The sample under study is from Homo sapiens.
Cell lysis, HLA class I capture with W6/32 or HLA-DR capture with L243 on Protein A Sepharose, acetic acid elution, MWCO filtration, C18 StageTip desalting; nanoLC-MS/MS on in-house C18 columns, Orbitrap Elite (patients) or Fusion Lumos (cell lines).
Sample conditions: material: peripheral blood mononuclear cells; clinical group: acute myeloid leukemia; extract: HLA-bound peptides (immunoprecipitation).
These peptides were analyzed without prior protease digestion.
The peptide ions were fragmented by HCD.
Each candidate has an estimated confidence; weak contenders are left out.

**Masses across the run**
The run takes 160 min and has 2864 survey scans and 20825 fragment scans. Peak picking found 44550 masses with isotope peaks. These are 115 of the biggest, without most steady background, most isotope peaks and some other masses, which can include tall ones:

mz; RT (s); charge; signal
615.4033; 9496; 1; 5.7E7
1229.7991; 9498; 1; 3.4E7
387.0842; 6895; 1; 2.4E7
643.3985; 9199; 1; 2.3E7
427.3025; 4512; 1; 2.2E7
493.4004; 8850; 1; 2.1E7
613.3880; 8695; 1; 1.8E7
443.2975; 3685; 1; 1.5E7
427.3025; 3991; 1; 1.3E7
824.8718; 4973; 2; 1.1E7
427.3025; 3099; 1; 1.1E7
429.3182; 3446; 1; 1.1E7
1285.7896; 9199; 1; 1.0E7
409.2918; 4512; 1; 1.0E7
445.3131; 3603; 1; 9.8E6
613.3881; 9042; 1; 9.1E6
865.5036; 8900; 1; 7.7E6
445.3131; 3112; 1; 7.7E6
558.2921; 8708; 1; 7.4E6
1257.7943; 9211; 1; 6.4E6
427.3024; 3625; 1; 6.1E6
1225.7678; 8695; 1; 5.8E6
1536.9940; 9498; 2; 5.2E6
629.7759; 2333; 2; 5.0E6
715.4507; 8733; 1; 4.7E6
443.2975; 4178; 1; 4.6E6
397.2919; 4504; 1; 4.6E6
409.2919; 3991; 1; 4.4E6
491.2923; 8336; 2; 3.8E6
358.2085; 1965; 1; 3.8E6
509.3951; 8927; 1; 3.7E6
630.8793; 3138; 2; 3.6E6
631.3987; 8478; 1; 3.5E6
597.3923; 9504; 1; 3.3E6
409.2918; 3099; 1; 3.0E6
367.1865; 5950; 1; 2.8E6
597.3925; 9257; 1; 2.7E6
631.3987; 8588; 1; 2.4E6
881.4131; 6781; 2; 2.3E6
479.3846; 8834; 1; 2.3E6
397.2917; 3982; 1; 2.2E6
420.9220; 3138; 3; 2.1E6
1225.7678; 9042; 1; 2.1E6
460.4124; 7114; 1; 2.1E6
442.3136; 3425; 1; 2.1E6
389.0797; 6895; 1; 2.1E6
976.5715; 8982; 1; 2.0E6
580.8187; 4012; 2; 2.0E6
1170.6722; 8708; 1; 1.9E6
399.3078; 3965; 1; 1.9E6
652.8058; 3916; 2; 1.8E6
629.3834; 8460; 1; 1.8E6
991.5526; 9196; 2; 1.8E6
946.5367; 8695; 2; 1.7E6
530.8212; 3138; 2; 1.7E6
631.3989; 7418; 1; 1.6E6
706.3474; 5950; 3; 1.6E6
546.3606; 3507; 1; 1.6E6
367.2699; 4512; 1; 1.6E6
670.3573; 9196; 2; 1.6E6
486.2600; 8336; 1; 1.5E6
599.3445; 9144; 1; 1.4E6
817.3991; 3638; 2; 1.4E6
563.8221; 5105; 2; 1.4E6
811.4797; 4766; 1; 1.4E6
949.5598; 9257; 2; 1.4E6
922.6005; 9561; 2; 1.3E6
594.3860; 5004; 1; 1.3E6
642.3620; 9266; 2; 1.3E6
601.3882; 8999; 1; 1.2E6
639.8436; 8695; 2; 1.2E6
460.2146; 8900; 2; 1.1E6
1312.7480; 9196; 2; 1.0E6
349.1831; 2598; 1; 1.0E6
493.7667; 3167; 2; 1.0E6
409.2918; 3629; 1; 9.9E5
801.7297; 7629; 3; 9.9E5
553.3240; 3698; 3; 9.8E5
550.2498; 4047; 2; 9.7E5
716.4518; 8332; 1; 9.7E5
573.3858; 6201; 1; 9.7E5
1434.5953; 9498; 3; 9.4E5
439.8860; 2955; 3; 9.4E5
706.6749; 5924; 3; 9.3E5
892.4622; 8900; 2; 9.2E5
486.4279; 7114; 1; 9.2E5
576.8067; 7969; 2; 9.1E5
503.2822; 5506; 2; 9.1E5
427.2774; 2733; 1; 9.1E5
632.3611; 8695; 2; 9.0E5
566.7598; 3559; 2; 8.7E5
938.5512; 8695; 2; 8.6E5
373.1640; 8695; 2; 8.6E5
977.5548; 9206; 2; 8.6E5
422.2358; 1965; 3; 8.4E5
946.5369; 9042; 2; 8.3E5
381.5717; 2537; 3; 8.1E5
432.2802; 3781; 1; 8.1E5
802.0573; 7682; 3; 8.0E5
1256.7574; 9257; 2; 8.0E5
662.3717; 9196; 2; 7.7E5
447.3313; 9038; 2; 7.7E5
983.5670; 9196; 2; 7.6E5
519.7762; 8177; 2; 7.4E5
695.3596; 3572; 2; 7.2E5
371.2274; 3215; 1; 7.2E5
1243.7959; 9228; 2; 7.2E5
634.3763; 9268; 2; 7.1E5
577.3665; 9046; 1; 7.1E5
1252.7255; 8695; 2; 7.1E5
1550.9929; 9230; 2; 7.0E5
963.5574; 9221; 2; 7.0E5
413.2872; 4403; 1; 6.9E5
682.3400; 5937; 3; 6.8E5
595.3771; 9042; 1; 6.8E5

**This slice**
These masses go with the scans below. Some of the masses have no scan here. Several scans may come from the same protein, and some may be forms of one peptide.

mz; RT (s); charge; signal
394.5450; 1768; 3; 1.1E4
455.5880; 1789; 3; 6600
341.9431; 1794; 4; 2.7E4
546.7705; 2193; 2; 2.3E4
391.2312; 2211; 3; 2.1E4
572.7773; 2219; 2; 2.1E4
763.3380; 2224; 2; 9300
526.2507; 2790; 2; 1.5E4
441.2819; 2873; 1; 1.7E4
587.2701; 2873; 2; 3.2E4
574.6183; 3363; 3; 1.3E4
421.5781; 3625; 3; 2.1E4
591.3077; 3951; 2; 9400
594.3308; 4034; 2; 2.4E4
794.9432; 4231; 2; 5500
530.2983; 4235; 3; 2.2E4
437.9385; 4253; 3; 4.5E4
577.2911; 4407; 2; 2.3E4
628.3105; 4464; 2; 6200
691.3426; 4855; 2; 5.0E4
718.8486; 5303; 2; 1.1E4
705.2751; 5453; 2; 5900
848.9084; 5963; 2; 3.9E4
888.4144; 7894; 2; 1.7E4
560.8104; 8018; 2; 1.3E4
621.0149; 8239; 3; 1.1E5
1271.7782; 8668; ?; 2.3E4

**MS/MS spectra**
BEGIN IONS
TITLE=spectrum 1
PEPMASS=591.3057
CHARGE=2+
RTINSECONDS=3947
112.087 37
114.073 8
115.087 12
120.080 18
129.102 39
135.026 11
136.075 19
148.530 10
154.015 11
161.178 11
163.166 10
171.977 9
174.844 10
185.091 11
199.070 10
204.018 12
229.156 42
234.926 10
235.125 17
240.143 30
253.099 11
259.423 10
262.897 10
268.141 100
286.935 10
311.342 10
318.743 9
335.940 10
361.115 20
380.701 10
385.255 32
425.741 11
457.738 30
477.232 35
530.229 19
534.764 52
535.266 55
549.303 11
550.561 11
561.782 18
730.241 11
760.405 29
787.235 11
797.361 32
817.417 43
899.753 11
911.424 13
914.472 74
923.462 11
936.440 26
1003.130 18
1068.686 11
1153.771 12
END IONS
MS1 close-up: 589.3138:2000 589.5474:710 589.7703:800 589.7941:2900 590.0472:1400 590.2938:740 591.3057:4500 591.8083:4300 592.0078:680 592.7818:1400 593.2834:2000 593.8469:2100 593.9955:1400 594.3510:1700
Peptide matches: {"[-17.0265]-QRPGPYDRPI": "99%"}
Source protein: Heterogeneous nuclear ribonucleoprotein H3 (HNRNPH3, P31942)
Marked peaks: b2 = 268.141, y8 = 914.472, y7 = 817.417, y2 = 229.156, imm. R-NH3 = 112.087, b8 2+ = 477.232, y3 = 385.255, b7 = 797.361, y8 2+ = 457.738, a2 = 240.143, y6 = 760.405, b8-NH3 = 936.440, imm. Y = 136.075, y6 2+ = 380.701

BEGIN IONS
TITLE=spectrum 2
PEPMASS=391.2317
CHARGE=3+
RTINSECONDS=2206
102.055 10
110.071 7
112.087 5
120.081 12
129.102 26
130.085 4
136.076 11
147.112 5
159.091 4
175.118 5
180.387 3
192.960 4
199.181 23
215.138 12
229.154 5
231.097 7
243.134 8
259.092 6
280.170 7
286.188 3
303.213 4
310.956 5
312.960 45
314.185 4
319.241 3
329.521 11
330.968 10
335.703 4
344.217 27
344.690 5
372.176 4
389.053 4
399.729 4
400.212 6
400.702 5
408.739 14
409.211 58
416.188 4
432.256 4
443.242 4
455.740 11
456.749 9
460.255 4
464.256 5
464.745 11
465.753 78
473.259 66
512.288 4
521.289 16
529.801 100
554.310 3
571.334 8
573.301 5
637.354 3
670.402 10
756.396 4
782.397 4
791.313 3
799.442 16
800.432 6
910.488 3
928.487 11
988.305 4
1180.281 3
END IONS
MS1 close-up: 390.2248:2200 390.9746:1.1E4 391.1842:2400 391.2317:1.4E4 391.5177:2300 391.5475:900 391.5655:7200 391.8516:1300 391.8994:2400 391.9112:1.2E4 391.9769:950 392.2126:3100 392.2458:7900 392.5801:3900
Peptide matches: {"LLEEVRERK": "99%"}
Source protein: Unconventional myosin-If (MYO1F, O00160)
Marked peaks: y8 2+ = 529.801, y7 2+ = 473.259, y5 2+ = 344.217, y1-H2O = 129.102, a2 = 199.181, y8-NH3 2+ = 521.289, y6-NH3 = 799.442, y6 2+ = 408.739, int(LE-CO) = 215.138, y7-NH3 = 928.487, y7-NH3 2+ = 464.745, imm. E = 102.055, y5-NH3 = 670.402, int(LE) = 243.134, y4-NH3 = 571.334, int(EE-CO) = 231.097, int(EE) = 259.092, y1 = 147.112, y7-H2O 2+ = 464.256, imm. R-NH3 = 112.087, y5-NH3 2+ = 335.703, y3 = 432.256, int(LEE) = 372.176, y2 = 303.213, y6-H2O 2+ = 399.729, y1-NH3 = 130.085, y2-NH3 = 286.188

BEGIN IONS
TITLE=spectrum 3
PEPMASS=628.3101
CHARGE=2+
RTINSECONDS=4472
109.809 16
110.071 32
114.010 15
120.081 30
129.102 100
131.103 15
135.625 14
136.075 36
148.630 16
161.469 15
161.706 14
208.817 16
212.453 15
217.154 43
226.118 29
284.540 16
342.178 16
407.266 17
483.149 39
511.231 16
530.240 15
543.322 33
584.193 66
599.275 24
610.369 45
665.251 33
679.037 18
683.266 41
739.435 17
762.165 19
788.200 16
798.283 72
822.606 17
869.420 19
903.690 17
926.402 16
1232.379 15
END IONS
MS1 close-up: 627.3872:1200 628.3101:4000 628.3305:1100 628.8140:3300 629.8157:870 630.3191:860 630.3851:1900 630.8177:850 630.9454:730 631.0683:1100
Peptide matches: {"DDHDTVDKIVV": "99%"}
Source protein: Heterogeneous nuclear ribonucleoprotein A3 (HNRNPA3, P51991)
Marked peaks: b7 = 798.283, b5 = 584.193, y2 = 217.154, b6 = 683.266, b4 = 483.149, b6-H2O = 665.251, imm. H = 110.071, b9-H2O 2+ = 511.231, b8 = 926.402

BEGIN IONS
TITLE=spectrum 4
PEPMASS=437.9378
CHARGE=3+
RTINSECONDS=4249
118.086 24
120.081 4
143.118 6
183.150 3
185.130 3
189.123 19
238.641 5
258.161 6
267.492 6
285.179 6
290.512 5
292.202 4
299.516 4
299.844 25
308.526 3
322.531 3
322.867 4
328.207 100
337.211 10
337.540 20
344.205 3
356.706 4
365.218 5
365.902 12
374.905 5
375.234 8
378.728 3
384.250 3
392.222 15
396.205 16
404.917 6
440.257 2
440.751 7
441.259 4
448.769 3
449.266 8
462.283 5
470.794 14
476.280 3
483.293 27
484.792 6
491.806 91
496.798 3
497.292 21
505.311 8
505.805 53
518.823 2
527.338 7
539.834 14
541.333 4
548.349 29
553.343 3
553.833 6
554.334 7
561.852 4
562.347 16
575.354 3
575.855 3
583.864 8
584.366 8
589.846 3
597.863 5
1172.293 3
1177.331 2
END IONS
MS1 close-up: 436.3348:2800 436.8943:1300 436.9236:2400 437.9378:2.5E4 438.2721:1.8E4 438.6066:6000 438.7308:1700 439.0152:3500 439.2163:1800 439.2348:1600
Peptide matches: {"RYRPRAPIIAV": "99%"}
Source protein: Pyruvate kinase PKM (PKM, P14618)
Marked peaks: b8 2+ = 505.805, y1 = 118.086, b8-NH3 2+ = 497.292, y2 = 189.123, b9 2+ = 562.347, b6-NH3 2+ = 392.222, b7 2+ = 449.266, b9-NH3 2+ 13C = 554.334, b7-NH3 2+ = 440.751, b9-NH3 2+ = 553.833, b5 2+ = 365.218, b3 2+ = 238.641, b10 2+ = 597.863, b5-NH3 2+ = 356.706, b8-H2O 2+ = 496.798, b9-H2O 2+ = 553.343, b3 = 476.280, b7-H2O 2+ = 440.257

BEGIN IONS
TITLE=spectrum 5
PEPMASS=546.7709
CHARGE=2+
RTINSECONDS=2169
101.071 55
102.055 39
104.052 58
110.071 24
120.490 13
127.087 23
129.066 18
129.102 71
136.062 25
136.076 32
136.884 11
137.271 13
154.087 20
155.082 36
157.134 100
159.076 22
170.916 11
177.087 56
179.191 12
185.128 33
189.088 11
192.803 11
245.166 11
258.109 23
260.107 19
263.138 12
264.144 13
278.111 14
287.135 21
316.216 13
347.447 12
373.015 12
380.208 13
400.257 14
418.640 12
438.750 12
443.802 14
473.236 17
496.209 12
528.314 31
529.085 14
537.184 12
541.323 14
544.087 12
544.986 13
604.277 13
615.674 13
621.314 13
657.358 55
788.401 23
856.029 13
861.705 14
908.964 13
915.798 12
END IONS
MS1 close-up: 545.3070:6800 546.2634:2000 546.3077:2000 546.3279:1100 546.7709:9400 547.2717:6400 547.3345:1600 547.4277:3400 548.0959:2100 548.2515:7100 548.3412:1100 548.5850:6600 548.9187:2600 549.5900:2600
Peptide matches: {"ALSKQEMQSA": "95%"}
Source protein: Heterogeneous nuclear ribonucleoprotein A3 (HNRNPA3, P51991)
Marked peaks: a2 = 157.134, imm. M = 104.052, y2 = 177.087, imm. Q = 101.071, b6 = 657.358, imm. E = 102.055, b2 = 185.128, b5 = 528.314, b7 = 788.401, y2-H2O = 159.076, y3-H2O = 287.135, int(SKQE) = 473.236, b4 = 400.257

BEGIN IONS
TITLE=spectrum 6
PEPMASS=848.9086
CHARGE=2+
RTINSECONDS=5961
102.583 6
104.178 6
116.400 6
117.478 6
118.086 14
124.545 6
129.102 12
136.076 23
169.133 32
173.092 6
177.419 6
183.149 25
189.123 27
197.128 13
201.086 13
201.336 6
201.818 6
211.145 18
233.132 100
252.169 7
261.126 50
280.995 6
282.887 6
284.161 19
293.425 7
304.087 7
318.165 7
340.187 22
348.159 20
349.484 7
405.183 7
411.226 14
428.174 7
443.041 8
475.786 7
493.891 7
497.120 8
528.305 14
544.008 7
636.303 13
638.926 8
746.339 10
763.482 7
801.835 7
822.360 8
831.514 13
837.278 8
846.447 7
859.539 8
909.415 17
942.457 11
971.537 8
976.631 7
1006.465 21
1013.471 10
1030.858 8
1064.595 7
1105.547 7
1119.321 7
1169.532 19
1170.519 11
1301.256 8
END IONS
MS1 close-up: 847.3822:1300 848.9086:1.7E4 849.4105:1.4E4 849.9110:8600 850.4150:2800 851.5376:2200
Peptide matches: {"M[+15.9949]LSGETAKGDYPLEAV": "99%"}
Source protein: Pyruvate kinase PKM (PKM, P14618)
Marked peaks: a2 = 233.132, b2 = 261.126, y2 = 189.123, imm. Y = 136.076, int(PLE) = 340.187, b10 = 1006.465, b3 = 348.159, b3-CH4SO = 284.161, b11 = 1169.532, y1 = 118.086, int(PLEA) = 411.226, y5 = 528.305, b2-CH4SO = 197.128, b10-CH4SO = 942.457, b14-NH3 2+ = 746.339, b4 = 405.183, y3 = 318.165

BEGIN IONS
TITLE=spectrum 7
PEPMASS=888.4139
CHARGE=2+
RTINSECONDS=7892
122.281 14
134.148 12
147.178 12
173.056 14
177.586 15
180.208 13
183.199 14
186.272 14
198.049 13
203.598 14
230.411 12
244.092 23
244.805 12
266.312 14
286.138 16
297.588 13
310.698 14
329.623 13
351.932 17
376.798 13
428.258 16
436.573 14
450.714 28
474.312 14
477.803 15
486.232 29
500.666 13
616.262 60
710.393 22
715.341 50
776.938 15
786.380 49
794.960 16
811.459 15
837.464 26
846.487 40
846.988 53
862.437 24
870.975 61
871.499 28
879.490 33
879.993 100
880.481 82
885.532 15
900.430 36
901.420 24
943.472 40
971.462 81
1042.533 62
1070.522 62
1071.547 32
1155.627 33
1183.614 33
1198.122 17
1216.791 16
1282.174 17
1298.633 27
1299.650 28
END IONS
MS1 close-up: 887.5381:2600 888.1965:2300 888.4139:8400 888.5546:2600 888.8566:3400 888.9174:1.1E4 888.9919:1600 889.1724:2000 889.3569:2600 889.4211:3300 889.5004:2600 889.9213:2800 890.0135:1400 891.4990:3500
Peptide matches: {"RAEGSDVANAVLDGADCI": "90%"}
Source protein: Pyruvate kinase PKM (PKM, P14618)
Marked peaks: b10 = 971.462, b11 = 1070.522, a11 = 1042.533, b6 = 616.262, b7 = 715.341, b8 = 786.380, b9 = 900.430, b12 = 1183.614, b10 2+ = 486.232, b9 2+ = 450.714, b13 = 1298.633, int(DGA) = 244.092

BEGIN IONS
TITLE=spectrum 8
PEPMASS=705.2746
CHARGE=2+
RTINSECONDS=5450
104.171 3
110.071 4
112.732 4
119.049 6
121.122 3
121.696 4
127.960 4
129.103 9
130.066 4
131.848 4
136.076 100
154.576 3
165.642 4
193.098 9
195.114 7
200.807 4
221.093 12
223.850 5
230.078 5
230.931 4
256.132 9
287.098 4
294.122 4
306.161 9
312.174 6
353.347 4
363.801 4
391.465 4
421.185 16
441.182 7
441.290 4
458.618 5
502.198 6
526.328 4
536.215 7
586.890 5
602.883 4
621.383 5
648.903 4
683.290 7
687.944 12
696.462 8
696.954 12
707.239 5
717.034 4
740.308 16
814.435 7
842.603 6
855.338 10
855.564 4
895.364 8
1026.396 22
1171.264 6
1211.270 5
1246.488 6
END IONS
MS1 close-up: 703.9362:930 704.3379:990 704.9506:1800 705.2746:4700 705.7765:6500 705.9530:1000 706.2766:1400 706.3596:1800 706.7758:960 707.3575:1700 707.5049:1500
Peptide matches: {"YGYGNDGFDDRM": "99%"}
Source protein: Heterogeneous nuclear ribonucleoprotein H3 (HNRNPH3, P31942)
Marked peaks: imm. Y = 136.076, y9 = 1026.396, y6 = 740.308, y3 = 421.185, b2 = 221.093, y7 = 855.338, a2 = 193.098, y2 = 306.161, y4 = 536.215, y5 = 683.290, b4 = 441.182, y11 = 1246.488, int(ND) = 230.078, int(GND) = 287.098

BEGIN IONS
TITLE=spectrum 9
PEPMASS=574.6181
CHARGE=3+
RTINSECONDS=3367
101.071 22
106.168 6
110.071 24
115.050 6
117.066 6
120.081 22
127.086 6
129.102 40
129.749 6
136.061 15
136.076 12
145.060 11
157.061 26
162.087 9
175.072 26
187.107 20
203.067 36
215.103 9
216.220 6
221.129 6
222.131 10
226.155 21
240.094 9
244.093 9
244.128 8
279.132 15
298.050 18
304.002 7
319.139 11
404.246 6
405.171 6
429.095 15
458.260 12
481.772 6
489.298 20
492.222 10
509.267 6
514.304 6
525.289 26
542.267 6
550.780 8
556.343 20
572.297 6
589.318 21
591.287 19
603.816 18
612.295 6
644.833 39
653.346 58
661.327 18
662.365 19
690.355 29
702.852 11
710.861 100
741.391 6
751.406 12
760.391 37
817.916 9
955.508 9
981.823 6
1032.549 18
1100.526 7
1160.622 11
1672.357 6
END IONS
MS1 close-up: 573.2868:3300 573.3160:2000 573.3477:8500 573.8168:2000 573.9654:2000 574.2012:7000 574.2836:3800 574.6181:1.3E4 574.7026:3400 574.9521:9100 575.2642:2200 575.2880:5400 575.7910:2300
Peptide matches: {"SDVDQQSSSSRLRSAV": "90%"}
Source protein: SUN domain-containing protein 2 (SUN2, Q9UH99)
Marked peaks: y13 2+ = 710.861, y12 2+ = 653.346, y12-NH3 2+ = 644.833, y14 2+ = 760.391, b2 = 203.067, a2 = 175.072, y10 2+ = 525.289, imm. Q = 101.071, y11 2+ = 589.318, y10-NH3 = 1032.549, y15 2+ = 817.916, y9 2+ = 481.772

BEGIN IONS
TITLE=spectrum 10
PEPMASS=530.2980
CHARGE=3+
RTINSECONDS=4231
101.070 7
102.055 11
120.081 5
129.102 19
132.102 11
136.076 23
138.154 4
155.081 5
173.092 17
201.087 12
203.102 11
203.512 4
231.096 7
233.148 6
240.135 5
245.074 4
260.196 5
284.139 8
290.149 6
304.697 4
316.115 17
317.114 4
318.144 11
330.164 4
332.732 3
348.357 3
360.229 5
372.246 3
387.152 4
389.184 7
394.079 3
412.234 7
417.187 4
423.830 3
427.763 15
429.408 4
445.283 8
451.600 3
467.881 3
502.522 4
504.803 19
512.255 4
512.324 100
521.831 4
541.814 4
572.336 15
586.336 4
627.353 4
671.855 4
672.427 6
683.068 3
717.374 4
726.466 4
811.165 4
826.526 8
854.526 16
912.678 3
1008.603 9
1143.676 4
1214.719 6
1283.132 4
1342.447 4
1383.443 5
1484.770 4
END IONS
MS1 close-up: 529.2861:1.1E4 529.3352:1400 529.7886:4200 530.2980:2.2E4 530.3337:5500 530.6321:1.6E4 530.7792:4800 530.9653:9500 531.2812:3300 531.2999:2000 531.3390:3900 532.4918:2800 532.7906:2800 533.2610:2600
Peptide matches: {"KVRIQTQPGYANTL": "90%"}
Source protein: Solute carrier family 25 member 3 (SLC25A3, Q00325)
Marked peaks: imm. Y = 136.076, b9 2+ = 504.803, b7 = 854.526, b7 2+ = 427.763, int(PGY) = 318.144, y1 = 132.102, b9 = 1008.603, a7 = 826.526, imm. Q = 101.070, int(PGYA) = 389.184, y2 = 233.148, b10 2+ = 586.336, b5-NH3 2+ = 304.697, b6 = 726.466, y3-NH3 = 330.164

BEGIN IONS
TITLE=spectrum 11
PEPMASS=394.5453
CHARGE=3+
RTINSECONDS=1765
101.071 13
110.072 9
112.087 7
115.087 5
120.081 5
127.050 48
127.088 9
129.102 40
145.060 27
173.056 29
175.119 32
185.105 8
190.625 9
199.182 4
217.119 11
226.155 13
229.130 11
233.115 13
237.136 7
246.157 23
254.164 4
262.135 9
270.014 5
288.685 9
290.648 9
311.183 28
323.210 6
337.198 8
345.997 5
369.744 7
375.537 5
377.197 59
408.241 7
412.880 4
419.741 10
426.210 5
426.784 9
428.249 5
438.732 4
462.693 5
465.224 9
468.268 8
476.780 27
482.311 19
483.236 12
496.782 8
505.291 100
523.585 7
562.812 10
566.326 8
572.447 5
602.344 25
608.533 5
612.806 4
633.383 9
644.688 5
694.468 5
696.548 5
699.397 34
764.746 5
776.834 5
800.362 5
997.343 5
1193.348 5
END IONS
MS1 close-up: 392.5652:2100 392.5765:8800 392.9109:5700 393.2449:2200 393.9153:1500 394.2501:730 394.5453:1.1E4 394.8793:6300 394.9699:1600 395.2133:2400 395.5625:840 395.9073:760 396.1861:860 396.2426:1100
Peptide matches: {"GDGPRPPKMAR": "99%"}
Source protein: ATP-dependent RNA helicase A (DHX9, Q08211)
Marked peaks: y4 = 505.291, y3 = 377.197, y6 = 699.397, y1 = 175.119, b2 = 173.056, int(GPR) = 311.183, a2 = 145.060, y8 2+ = 476.780, y5 = 602.344, y2 = 246.157, b5-H2O 2+ = 233.115, int(PK) = 226.155, b5 = 483.236, y2-NH3 = 229.130, y10 2+ = 562.812, y7-NH3 2+ = 419.741, b6 2+ = 290.648, b5-H2O = 465.224, y9 3+ = 337.198, y9-NH3 2+ = 496.782, y8-NH3 2+ = 468.268, imm. R-NH3 = 112.087, int(PPK) = 323.210, y7 2+ = 428.249, int(DGPR) = 426.210, y10 3+ = 375.537, int(PR) = 254.164

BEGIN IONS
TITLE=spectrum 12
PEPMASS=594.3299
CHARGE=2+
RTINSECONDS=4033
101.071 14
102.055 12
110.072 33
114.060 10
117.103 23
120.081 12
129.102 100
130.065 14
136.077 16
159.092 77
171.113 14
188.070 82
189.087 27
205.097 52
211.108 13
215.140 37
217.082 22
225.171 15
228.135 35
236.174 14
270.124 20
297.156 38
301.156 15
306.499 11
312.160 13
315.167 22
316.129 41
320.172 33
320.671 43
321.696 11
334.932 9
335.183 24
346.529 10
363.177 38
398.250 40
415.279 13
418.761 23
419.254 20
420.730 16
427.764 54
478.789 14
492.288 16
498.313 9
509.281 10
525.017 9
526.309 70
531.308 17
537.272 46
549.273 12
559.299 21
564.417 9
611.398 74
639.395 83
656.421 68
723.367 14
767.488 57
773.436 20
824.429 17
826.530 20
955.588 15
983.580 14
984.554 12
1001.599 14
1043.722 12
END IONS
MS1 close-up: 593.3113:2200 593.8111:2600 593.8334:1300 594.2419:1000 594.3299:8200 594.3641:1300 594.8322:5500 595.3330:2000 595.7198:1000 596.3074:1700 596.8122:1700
Peptide matches: {"RIQQLKSEW": "99%"}
Source protein: SUN domain-containing protein 2 (SUN2, Q9UH99)
Marked peaks: b5 = 639.395, imm. W = 159.092, a5 = 611.398, b4 = 526.309, b6 = 767.488, b7 2+ = 427.764, y1 = 205.097, y2-H2O = 316.129, b3 = 398.250, b7-H2O 2+ = 418.761, b7-NH3 2+ = 419.254, b8 2+ = 492.288, imm. Q = 101.071, y4 = 549.273, imm. E = 102.055, b4-NH3 = 509.281, a4 = 498.313

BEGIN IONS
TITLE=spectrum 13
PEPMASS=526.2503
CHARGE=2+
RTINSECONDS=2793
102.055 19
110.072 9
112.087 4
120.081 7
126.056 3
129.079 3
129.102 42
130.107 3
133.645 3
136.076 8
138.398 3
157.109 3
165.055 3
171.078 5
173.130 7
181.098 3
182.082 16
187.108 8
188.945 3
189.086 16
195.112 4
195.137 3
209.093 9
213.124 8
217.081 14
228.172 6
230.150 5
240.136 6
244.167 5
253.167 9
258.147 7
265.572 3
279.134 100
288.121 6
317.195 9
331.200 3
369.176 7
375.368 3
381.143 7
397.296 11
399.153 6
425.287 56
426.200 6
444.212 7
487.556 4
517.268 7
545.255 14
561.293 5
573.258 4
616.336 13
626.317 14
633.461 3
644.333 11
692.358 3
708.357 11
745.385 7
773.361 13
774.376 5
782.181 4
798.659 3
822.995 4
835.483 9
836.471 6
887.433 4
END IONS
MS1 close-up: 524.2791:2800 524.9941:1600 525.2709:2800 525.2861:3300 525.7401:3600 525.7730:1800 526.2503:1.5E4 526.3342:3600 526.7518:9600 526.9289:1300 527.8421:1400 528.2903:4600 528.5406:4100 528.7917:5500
Peptide matches: {"KEGETVEPY": "99%"}
Source protein: ATP-dependent RNA helicase A (DHX9, Q08211)
Marked peaks: y2 = 279.134, imm. E = 102.055, y1 = 182.082, b5 = 545.255, b6-H2O = 626.317, b7 = 773.361, a6 = 616.336, b6 = 644.333, imm. Y = 136.076, b4 = 444.212, a5 = 517.268, b2 = 258.147, b2-H2O = 240.136, int(GET) = 288.121, b4-H2O = 426.200, a2 = 230.150

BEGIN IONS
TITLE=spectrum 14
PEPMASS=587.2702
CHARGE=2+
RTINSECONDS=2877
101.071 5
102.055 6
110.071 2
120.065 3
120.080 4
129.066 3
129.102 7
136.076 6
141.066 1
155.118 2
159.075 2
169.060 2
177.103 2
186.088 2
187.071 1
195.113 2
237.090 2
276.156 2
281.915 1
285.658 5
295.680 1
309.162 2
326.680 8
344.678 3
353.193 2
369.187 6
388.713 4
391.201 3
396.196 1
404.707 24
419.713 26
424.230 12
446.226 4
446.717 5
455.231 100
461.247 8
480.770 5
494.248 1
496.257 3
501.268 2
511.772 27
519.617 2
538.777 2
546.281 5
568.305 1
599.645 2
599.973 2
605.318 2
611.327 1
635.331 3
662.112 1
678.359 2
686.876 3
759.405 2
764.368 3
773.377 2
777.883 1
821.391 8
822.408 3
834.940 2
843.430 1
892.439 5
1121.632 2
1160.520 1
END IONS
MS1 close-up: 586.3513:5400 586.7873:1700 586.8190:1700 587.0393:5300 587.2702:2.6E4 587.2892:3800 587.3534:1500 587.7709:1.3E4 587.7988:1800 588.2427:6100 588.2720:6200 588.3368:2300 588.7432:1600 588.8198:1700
Peptide matches: unidentified

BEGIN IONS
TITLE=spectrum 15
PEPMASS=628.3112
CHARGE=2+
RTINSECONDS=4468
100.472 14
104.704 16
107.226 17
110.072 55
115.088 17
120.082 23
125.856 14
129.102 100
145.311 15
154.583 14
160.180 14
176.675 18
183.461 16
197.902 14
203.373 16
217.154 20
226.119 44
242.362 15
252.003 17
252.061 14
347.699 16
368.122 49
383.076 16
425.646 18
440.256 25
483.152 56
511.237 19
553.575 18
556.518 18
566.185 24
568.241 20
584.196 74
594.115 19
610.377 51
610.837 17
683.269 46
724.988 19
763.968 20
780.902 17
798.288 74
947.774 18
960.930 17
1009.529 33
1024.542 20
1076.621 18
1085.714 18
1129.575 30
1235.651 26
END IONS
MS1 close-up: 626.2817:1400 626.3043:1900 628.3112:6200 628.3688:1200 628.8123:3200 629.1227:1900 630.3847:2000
Same precursor as scan 3 and at about the same time. Recurring here: scan 3's b4, b5, b6, b7 and y2.
Peptide matches: {"DDHDTVDKIVV": "99%"}
Source protein: Heterogeneous nuclear ribonucleoprotein A3 (HNRNPA3, P51991)
Marked peaks: b5 = 584.196, b7 = 798.288, b4 = 483.152, imm. H = 110.072, b3 = 368.122, b6 = 683.269, b5-H2O = 566.185, y2 = 217.154, b9-H2O 2+ = 511.237

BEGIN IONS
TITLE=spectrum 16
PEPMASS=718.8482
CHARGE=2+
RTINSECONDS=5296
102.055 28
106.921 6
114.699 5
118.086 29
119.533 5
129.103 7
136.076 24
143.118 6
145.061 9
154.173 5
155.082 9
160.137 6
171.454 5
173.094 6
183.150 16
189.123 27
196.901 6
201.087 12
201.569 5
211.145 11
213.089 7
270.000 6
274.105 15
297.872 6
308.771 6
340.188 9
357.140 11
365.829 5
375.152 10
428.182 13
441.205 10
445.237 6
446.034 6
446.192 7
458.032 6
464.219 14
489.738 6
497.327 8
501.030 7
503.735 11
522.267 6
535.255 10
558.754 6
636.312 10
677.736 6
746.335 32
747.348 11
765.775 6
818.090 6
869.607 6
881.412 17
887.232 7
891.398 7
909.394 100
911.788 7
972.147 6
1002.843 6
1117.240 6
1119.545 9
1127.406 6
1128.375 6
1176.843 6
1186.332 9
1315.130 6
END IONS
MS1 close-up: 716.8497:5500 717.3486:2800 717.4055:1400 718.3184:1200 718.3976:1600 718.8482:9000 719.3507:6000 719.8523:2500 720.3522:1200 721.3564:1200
Against scan 6, the neutral mass is about 260.12 Da lighter. The peaks in common include that scan's y1 and y2. Moved by the same mass: scan 6's b4 to 145.061 (b2 here), b10 to 746.335 (b8 here), b11 to 909.394 (b9 here).
Peptide matches: {"SGETAKGDYPLEAV": "99%"}
Source protein: Pyruvate kinase PKM (PKM, P14618)
Marked peaks: b9 = 909.394, b8 = 746.335, y1 = 118.086, imm. E = 102.055, y2 = 189.123, imm. Y = 136.076, int(PL-CO) = 183.150, b3 = 274.105, int(KGDY) = 464.219, b5-H2O = 428.182, int(EA) = 201.087, b4-H2O = 357.140, b10 2+ = 503.735, int(PL) = 211.145, b4 = 375.152, int(TA-H2O) = 155.082, int(PLE) = 340.188, b11 = 1119.545, b2 = 145.061, b5 = 446.192, b9-H2O = 891.398, int(TA) = 173.094

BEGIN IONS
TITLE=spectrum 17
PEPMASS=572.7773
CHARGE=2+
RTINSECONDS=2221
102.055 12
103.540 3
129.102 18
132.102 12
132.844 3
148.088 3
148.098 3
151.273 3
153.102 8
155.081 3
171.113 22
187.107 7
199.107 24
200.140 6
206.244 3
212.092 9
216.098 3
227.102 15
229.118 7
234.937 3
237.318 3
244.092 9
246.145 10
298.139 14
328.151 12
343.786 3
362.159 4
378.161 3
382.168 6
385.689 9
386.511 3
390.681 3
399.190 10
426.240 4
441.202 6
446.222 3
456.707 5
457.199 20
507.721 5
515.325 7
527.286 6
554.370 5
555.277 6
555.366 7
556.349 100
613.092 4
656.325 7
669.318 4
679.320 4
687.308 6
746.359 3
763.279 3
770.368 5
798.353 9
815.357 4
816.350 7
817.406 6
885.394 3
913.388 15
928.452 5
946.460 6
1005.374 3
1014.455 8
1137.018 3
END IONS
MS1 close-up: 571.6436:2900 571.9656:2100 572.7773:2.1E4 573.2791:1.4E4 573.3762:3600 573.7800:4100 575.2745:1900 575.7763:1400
Peptide matches: {"TPEAKENENI": "99%"}
Source protein: Bridging integrator 2 (BIN2, Q9UBW5)
Marked peaks: b2 = 199.107, a2 = 171.113, int(PEA) = 298.139, imm. E = 102.055, b3 = 328.151, y1 = 132.102, b4 = 399.190, y2 = 246.145, b7 2+ = 385.689, y2-NH3 = 229.118, b6 = 656.325, y7 = 817.406, y8 = 946.460, int(PEAKE) = 555.277, b5 = 527.286, b8-H2O 2+ = 441.202, b7 = 770.368, int(PEAKEN) = 669.318, y6 = 746.359

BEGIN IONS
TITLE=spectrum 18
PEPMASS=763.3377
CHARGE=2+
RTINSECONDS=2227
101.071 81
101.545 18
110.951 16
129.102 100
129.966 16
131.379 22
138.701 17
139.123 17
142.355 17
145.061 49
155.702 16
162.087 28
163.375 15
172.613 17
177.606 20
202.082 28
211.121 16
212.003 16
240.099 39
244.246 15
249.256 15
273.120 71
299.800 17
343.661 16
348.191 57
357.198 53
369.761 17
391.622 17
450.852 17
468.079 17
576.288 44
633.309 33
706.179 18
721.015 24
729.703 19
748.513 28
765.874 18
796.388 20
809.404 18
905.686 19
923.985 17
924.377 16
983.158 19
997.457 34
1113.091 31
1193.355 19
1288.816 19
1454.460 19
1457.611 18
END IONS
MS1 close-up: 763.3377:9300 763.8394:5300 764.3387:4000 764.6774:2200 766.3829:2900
Peptide matches: {"SGQQQSNYGPMKGGS": "90%"}
Source protein: Heterogeneous nuclear ribonucleoprotein A3 (HNRNPA3, P51991)
Marked peaks: imm. Q = 101.071, b3 = 273.120, y4 = 348.191, int(PMK) = 357.198, b2 = 145.061, y6 = 576.288, y10 = 997.457, y7 = 633.309, y3-H2O = 202.082, y8 = 796.388

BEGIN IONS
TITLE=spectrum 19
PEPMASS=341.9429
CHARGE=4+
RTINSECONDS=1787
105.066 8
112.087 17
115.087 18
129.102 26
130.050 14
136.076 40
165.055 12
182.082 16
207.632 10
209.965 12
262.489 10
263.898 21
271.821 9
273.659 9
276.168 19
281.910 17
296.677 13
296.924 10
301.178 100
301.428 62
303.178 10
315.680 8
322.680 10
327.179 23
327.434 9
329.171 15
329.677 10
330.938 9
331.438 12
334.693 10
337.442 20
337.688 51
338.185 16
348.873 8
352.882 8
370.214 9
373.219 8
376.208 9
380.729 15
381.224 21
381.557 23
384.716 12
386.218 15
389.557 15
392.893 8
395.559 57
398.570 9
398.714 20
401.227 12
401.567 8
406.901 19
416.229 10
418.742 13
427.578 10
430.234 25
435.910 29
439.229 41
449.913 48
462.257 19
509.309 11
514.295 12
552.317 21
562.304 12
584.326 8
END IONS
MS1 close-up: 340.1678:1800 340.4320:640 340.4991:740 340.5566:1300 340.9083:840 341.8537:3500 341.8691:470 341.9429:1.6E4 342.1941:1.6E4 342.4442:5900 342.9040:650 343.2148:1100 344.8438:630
Peptide matches: {"[+42.0106]-SRRSQRLTRY": "99%"}
Source protein: SUN domain-containing protein 2 (SUN2, Q9UH99)
Marked peaks: parent-NH3 4+ = 337.688, y3 = 439.229, imm. Y = 136.076, y4 = 552.317, b6-NH3 2+ = 398.714, parent-H2O 4+ = 337.442, y7 2+ = 462.257, imm. R-NH3 = 112.087, y2 = 338.185, y1 = 182.082, b5 2+ = 329.171, b1 = 130.050, y6 2+ = 418.742, b8 2+ = 514.295, b6 3+ = 271.821

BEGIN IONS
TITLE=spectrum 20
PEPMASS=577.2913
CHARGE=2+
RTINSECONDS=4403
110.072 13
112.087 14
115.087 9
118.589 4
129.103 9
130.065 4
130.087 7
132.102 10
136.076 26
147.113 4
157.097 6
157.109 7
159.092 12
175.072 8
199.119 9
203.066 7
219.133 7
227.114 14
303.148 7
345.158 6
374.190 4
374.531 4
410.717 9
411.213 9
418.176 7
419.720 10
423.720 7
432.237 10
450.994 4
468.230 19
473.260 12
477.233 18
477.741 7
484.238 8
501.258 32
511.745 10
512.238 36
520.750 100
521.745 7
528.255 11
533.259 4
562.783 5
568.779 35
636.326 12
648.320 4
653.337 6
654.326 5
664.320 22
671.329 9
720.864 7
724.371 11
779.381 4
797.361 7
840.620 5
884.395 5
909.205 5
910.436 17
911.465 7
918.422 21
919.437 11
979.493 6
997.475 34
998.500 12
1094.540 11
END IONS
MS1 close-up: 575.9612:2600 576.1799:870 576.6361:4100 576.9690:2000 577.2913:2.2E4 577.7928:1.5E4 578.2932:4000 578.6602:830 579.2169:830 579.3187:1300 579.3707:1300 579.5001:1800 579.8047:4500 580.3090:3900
Peptide matches: {"RSWAYRDSL": "99%"}
Source protein: Epithelial-stromal interaction protein 1 (EPSTI1, Q96J88)
Marked peaks: parent-NH3 2+ = 568.779, y8 = 997.475, b4 = 501.258, imm. Y = 136.076, b5 = 664.320, b7-NH3 = 918.422, b7 2+ = 468.230, y7 = 910.436, imm. R-NH3 = 112.087, b2-NH3 = 227.114, imm. W = 159.092, a5 = 636.326, a4 = 473.260, y6 = 724.371, b8 2+ = 511.745, y1 = 132.102, b6 2+ = 410.717, b4-NH3 = 484.238, y2 = 219.133, y5 = 653.337, int(SWA) = 345.158

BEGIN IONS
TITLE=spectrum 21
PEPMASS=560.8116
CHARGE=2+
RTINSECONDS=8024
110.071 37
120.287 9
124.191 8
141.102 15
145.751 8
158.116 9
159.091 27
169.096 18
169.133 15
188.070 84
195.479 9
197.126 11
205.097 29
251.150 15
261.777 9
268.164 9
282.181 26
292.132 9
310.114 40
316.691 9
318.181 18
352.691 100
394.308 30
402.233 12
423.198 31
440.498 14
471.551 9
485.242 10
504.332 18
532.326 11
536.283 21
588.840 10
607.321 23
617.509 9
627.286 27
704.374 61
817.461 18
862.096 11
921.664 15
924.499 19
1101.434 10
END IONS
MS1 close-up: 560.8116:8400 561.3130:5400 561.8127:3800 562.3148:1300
Peptide matches: {"VPALLHGDLW": "99%"}
Source protein: Fructosamine-3-kinase (FN3K, Q9H479)
Marked peaks: int(HGD) = 310.114, imm. H = 110.071, int(LHGD) = 423.198, y1 = 205.097, imm. W = 159.091, y5 = 627.286, int(PAL) = 282.181, y8 = 924.499, y2 = 318.181, a2 = 169.133, b2 = 197.126, int(PALLH) = 532.326, b3 = 268.164

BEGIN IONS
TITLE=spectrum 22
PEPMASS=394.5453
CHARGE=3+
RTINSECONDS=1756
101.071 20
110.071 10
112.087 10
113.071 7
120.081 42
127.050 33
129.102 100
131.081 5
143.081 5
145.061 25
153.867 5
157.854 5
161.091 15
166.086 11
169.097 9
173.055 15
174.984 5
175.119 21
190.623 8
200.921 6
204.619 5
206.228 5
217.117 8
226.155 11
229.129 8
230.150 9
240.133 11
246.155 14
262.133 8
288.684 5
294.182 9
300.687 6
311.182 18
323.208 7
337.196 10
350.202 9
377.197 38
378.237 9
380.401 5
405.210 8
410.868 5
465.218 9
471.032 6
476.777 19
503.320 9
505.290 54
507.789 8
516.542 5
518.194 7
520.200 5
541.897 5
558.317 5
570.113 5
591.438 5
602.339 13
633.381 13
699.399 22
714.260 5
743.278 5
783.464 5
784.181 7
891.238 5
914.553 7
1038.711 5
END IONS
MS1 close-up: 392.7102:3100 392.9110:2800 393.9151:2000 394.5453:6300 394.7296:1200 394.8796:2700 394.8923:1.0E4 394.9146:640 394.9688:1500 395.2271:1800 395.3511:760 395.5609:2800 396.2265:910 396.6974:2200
The same precursor as scan 11 and at about the same time. The peaks in common include scan 11's y1, y2, y3, y4, y5, y6, y8 2+ and y9 3+.
Peptide matches: {"GDGPRPPKMAR": "99%"}
Source protein: ATP-dependent RNA helicase A (DHX9, Q08211)
Marked peaks: y4 = 505.290, y3 = 377.197, a2 = 145.061, y6 = 699.399, y1 = 175.119, y8 2+ = 476.777, int(GPR) = 311.182, b2 = 173.055, y2 = 246.155, y5 = 602.339, y9 3+ = 337.196, imm. R-NH3 = 112.087, y6 2+ = 350.202, b5-H2O = 465.218, y2-NH3 = 229.129, int(PPK) = 323.208

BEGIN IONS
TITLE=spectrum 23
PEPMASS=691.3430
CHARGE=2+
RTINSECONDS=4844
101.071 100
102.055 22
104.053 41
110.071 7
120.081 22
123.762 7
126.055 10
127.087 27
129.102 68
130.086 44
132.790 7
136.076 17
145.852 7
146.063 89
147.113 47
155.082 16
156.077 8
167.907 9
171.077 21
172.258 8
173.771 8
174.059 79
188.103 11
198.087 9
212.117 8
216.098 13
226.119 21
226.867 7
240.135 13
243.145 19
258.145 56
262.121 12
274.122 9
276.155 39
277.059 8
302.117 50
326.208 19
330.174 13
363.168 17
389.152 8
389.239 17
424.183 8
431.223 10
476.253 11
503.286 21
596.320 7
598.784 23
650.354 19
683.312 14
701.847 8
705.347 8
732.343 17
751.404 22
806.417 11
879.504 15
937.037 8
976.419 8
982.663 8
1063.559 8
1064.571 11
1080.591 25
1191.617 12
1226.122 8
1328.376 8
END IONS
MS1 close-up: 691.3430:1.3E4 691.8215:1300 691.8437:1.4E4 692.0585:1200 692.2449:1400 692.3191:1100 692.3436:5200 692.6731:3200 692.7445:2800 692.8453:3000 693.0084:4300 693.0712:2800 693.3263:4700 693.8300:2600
Peptide matches: {"[+42.0106]-MQSNKTFNLEK": "99%"}
Source protein: Non-POU domain-containing octamer-binding protein (NONO, Q15233)
Marked peaks: imm. Q = 101.071, a1 = 146.063, b1 = 174.059, y1-H2O = 129.102, y2-H2O = 258.145, b2 = 302.117, y1 = 147.113, y1-NH3 = 130.086, imm. M = 104.053, y2 = 276.155, imm. E = 102.055, imm. F = 120.081, y6 = 751.404, y4 = 503.286, int(NK) = 243.145, y5 = 650.354, b6 = 732.343, y3 = 389.239, int(TFN) = 363.168, y7 = 879.504, int(QS) = 216.098, int(FN) = 262.121, y10-NH3 = 1191.617, int(QS-CO) = 188.103, y9-NH3 13C = 1064.571, int(TFNL) = 476.253, a2 = 274.122, int(QS-H2O) = 198.087, y9-NH3 = 1063.559, b8-NH3 = 976.419, b3 = 389.152

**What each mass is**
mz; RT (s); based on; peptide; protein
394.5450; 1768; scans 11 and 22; GDGPRPPKMAR; DHX9
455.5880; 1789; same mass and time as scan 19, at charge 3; [+42.0106]-SRRSQRLTRY; SUN2
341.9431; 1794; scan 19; [+42.0106]-SRRSQRLTRY; SUN2
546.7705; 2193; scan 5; ALSKQEMQSA; HNRNPA3
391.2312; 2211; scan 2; LLEEVRERK; MYO1F
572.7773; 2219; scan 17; TPEAKENENI; BIN2
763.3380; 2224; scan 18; SGQQQSNYGPMKGGS; HNRNPA3
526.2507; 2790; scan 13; KEGETVEPY; DHX9
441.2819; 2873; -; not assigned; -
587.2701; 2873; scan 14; not assigned; -
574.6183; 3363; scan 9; SDVDQQSSSSRLRSAV; SUN2
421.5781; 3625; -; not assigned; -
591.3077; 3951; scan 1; [-17.0265]-QRPGPYDRPI; HNRNPH3
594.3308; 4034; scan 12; RIQQLKSEW; SUN2
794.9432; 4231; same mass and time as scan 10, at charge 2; KVRIQTQPGYANTL; SLC25A3
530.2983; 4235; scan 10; KVRIQTQPGYANTL; SLC25A3
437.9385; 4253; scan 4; RYRPRAPIIAV; PKM
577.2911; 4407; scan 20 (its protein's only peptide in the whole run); RSWAYRDSL; EPSTI1 (rests on one peptide)
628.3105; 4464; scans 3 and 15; DDHDTVDKIVV; HNRNPA3
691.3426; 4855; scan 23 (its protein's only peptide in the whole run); [+42.0106]-MQSNKTFNLEK; NONO (rests on one peptide)
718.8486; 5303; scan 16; SGETAKGDYPLEAV; PKM
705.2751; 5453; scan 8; YGYGNDGFDDRM; HNRNPH3
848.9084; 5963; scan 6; M[+15.9949]LSGETAKGDYPLEAV; PKM
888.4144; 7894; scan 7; RAEGSDVANAVLDGADCI; PKM
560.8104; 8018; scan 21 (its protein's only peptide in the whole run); VPALLHGDLW; FN3K (rests on one peptide)
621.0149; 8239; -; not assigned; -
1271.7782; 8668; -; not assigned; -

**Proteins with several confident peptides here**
- Scans 1 and 8: 2 peptides of Heterogeneous nuclear ribonucleoprotein H3 (HNRNPH3, P31942). These scans cover residues 109-118 and 159-170 of its 346 residues.
- Scans 3, 5, 15 and 18: 3 peptides of Heterogeneous nuclear ribonucleoprotein A3 (HNRNPA3, P51991). These scans cover residues 175-185, 201-210 and 336-350 of its 378 residues.
- Scans 4, 6, 7 and 16: 4 peptides of Pyruvate kinase PKM (PKM, P14618). These scans cover residues 342-375 and 443-453 of its 531 residues.
- Scans 9, 12 and 19: 3 peptides of SUN domain-containing protein 2 (SUN2, Q9UH99). These scans cover residues 2-11, 144-159 and 387-395 of its 717 residues.
- Scans 11, 13 and 22: 2 peptides of ATP-dependent RNA helicase A (DHX9, Q08211). These scans cover residues 266-274 and 1156-1166 of its 1270 residues.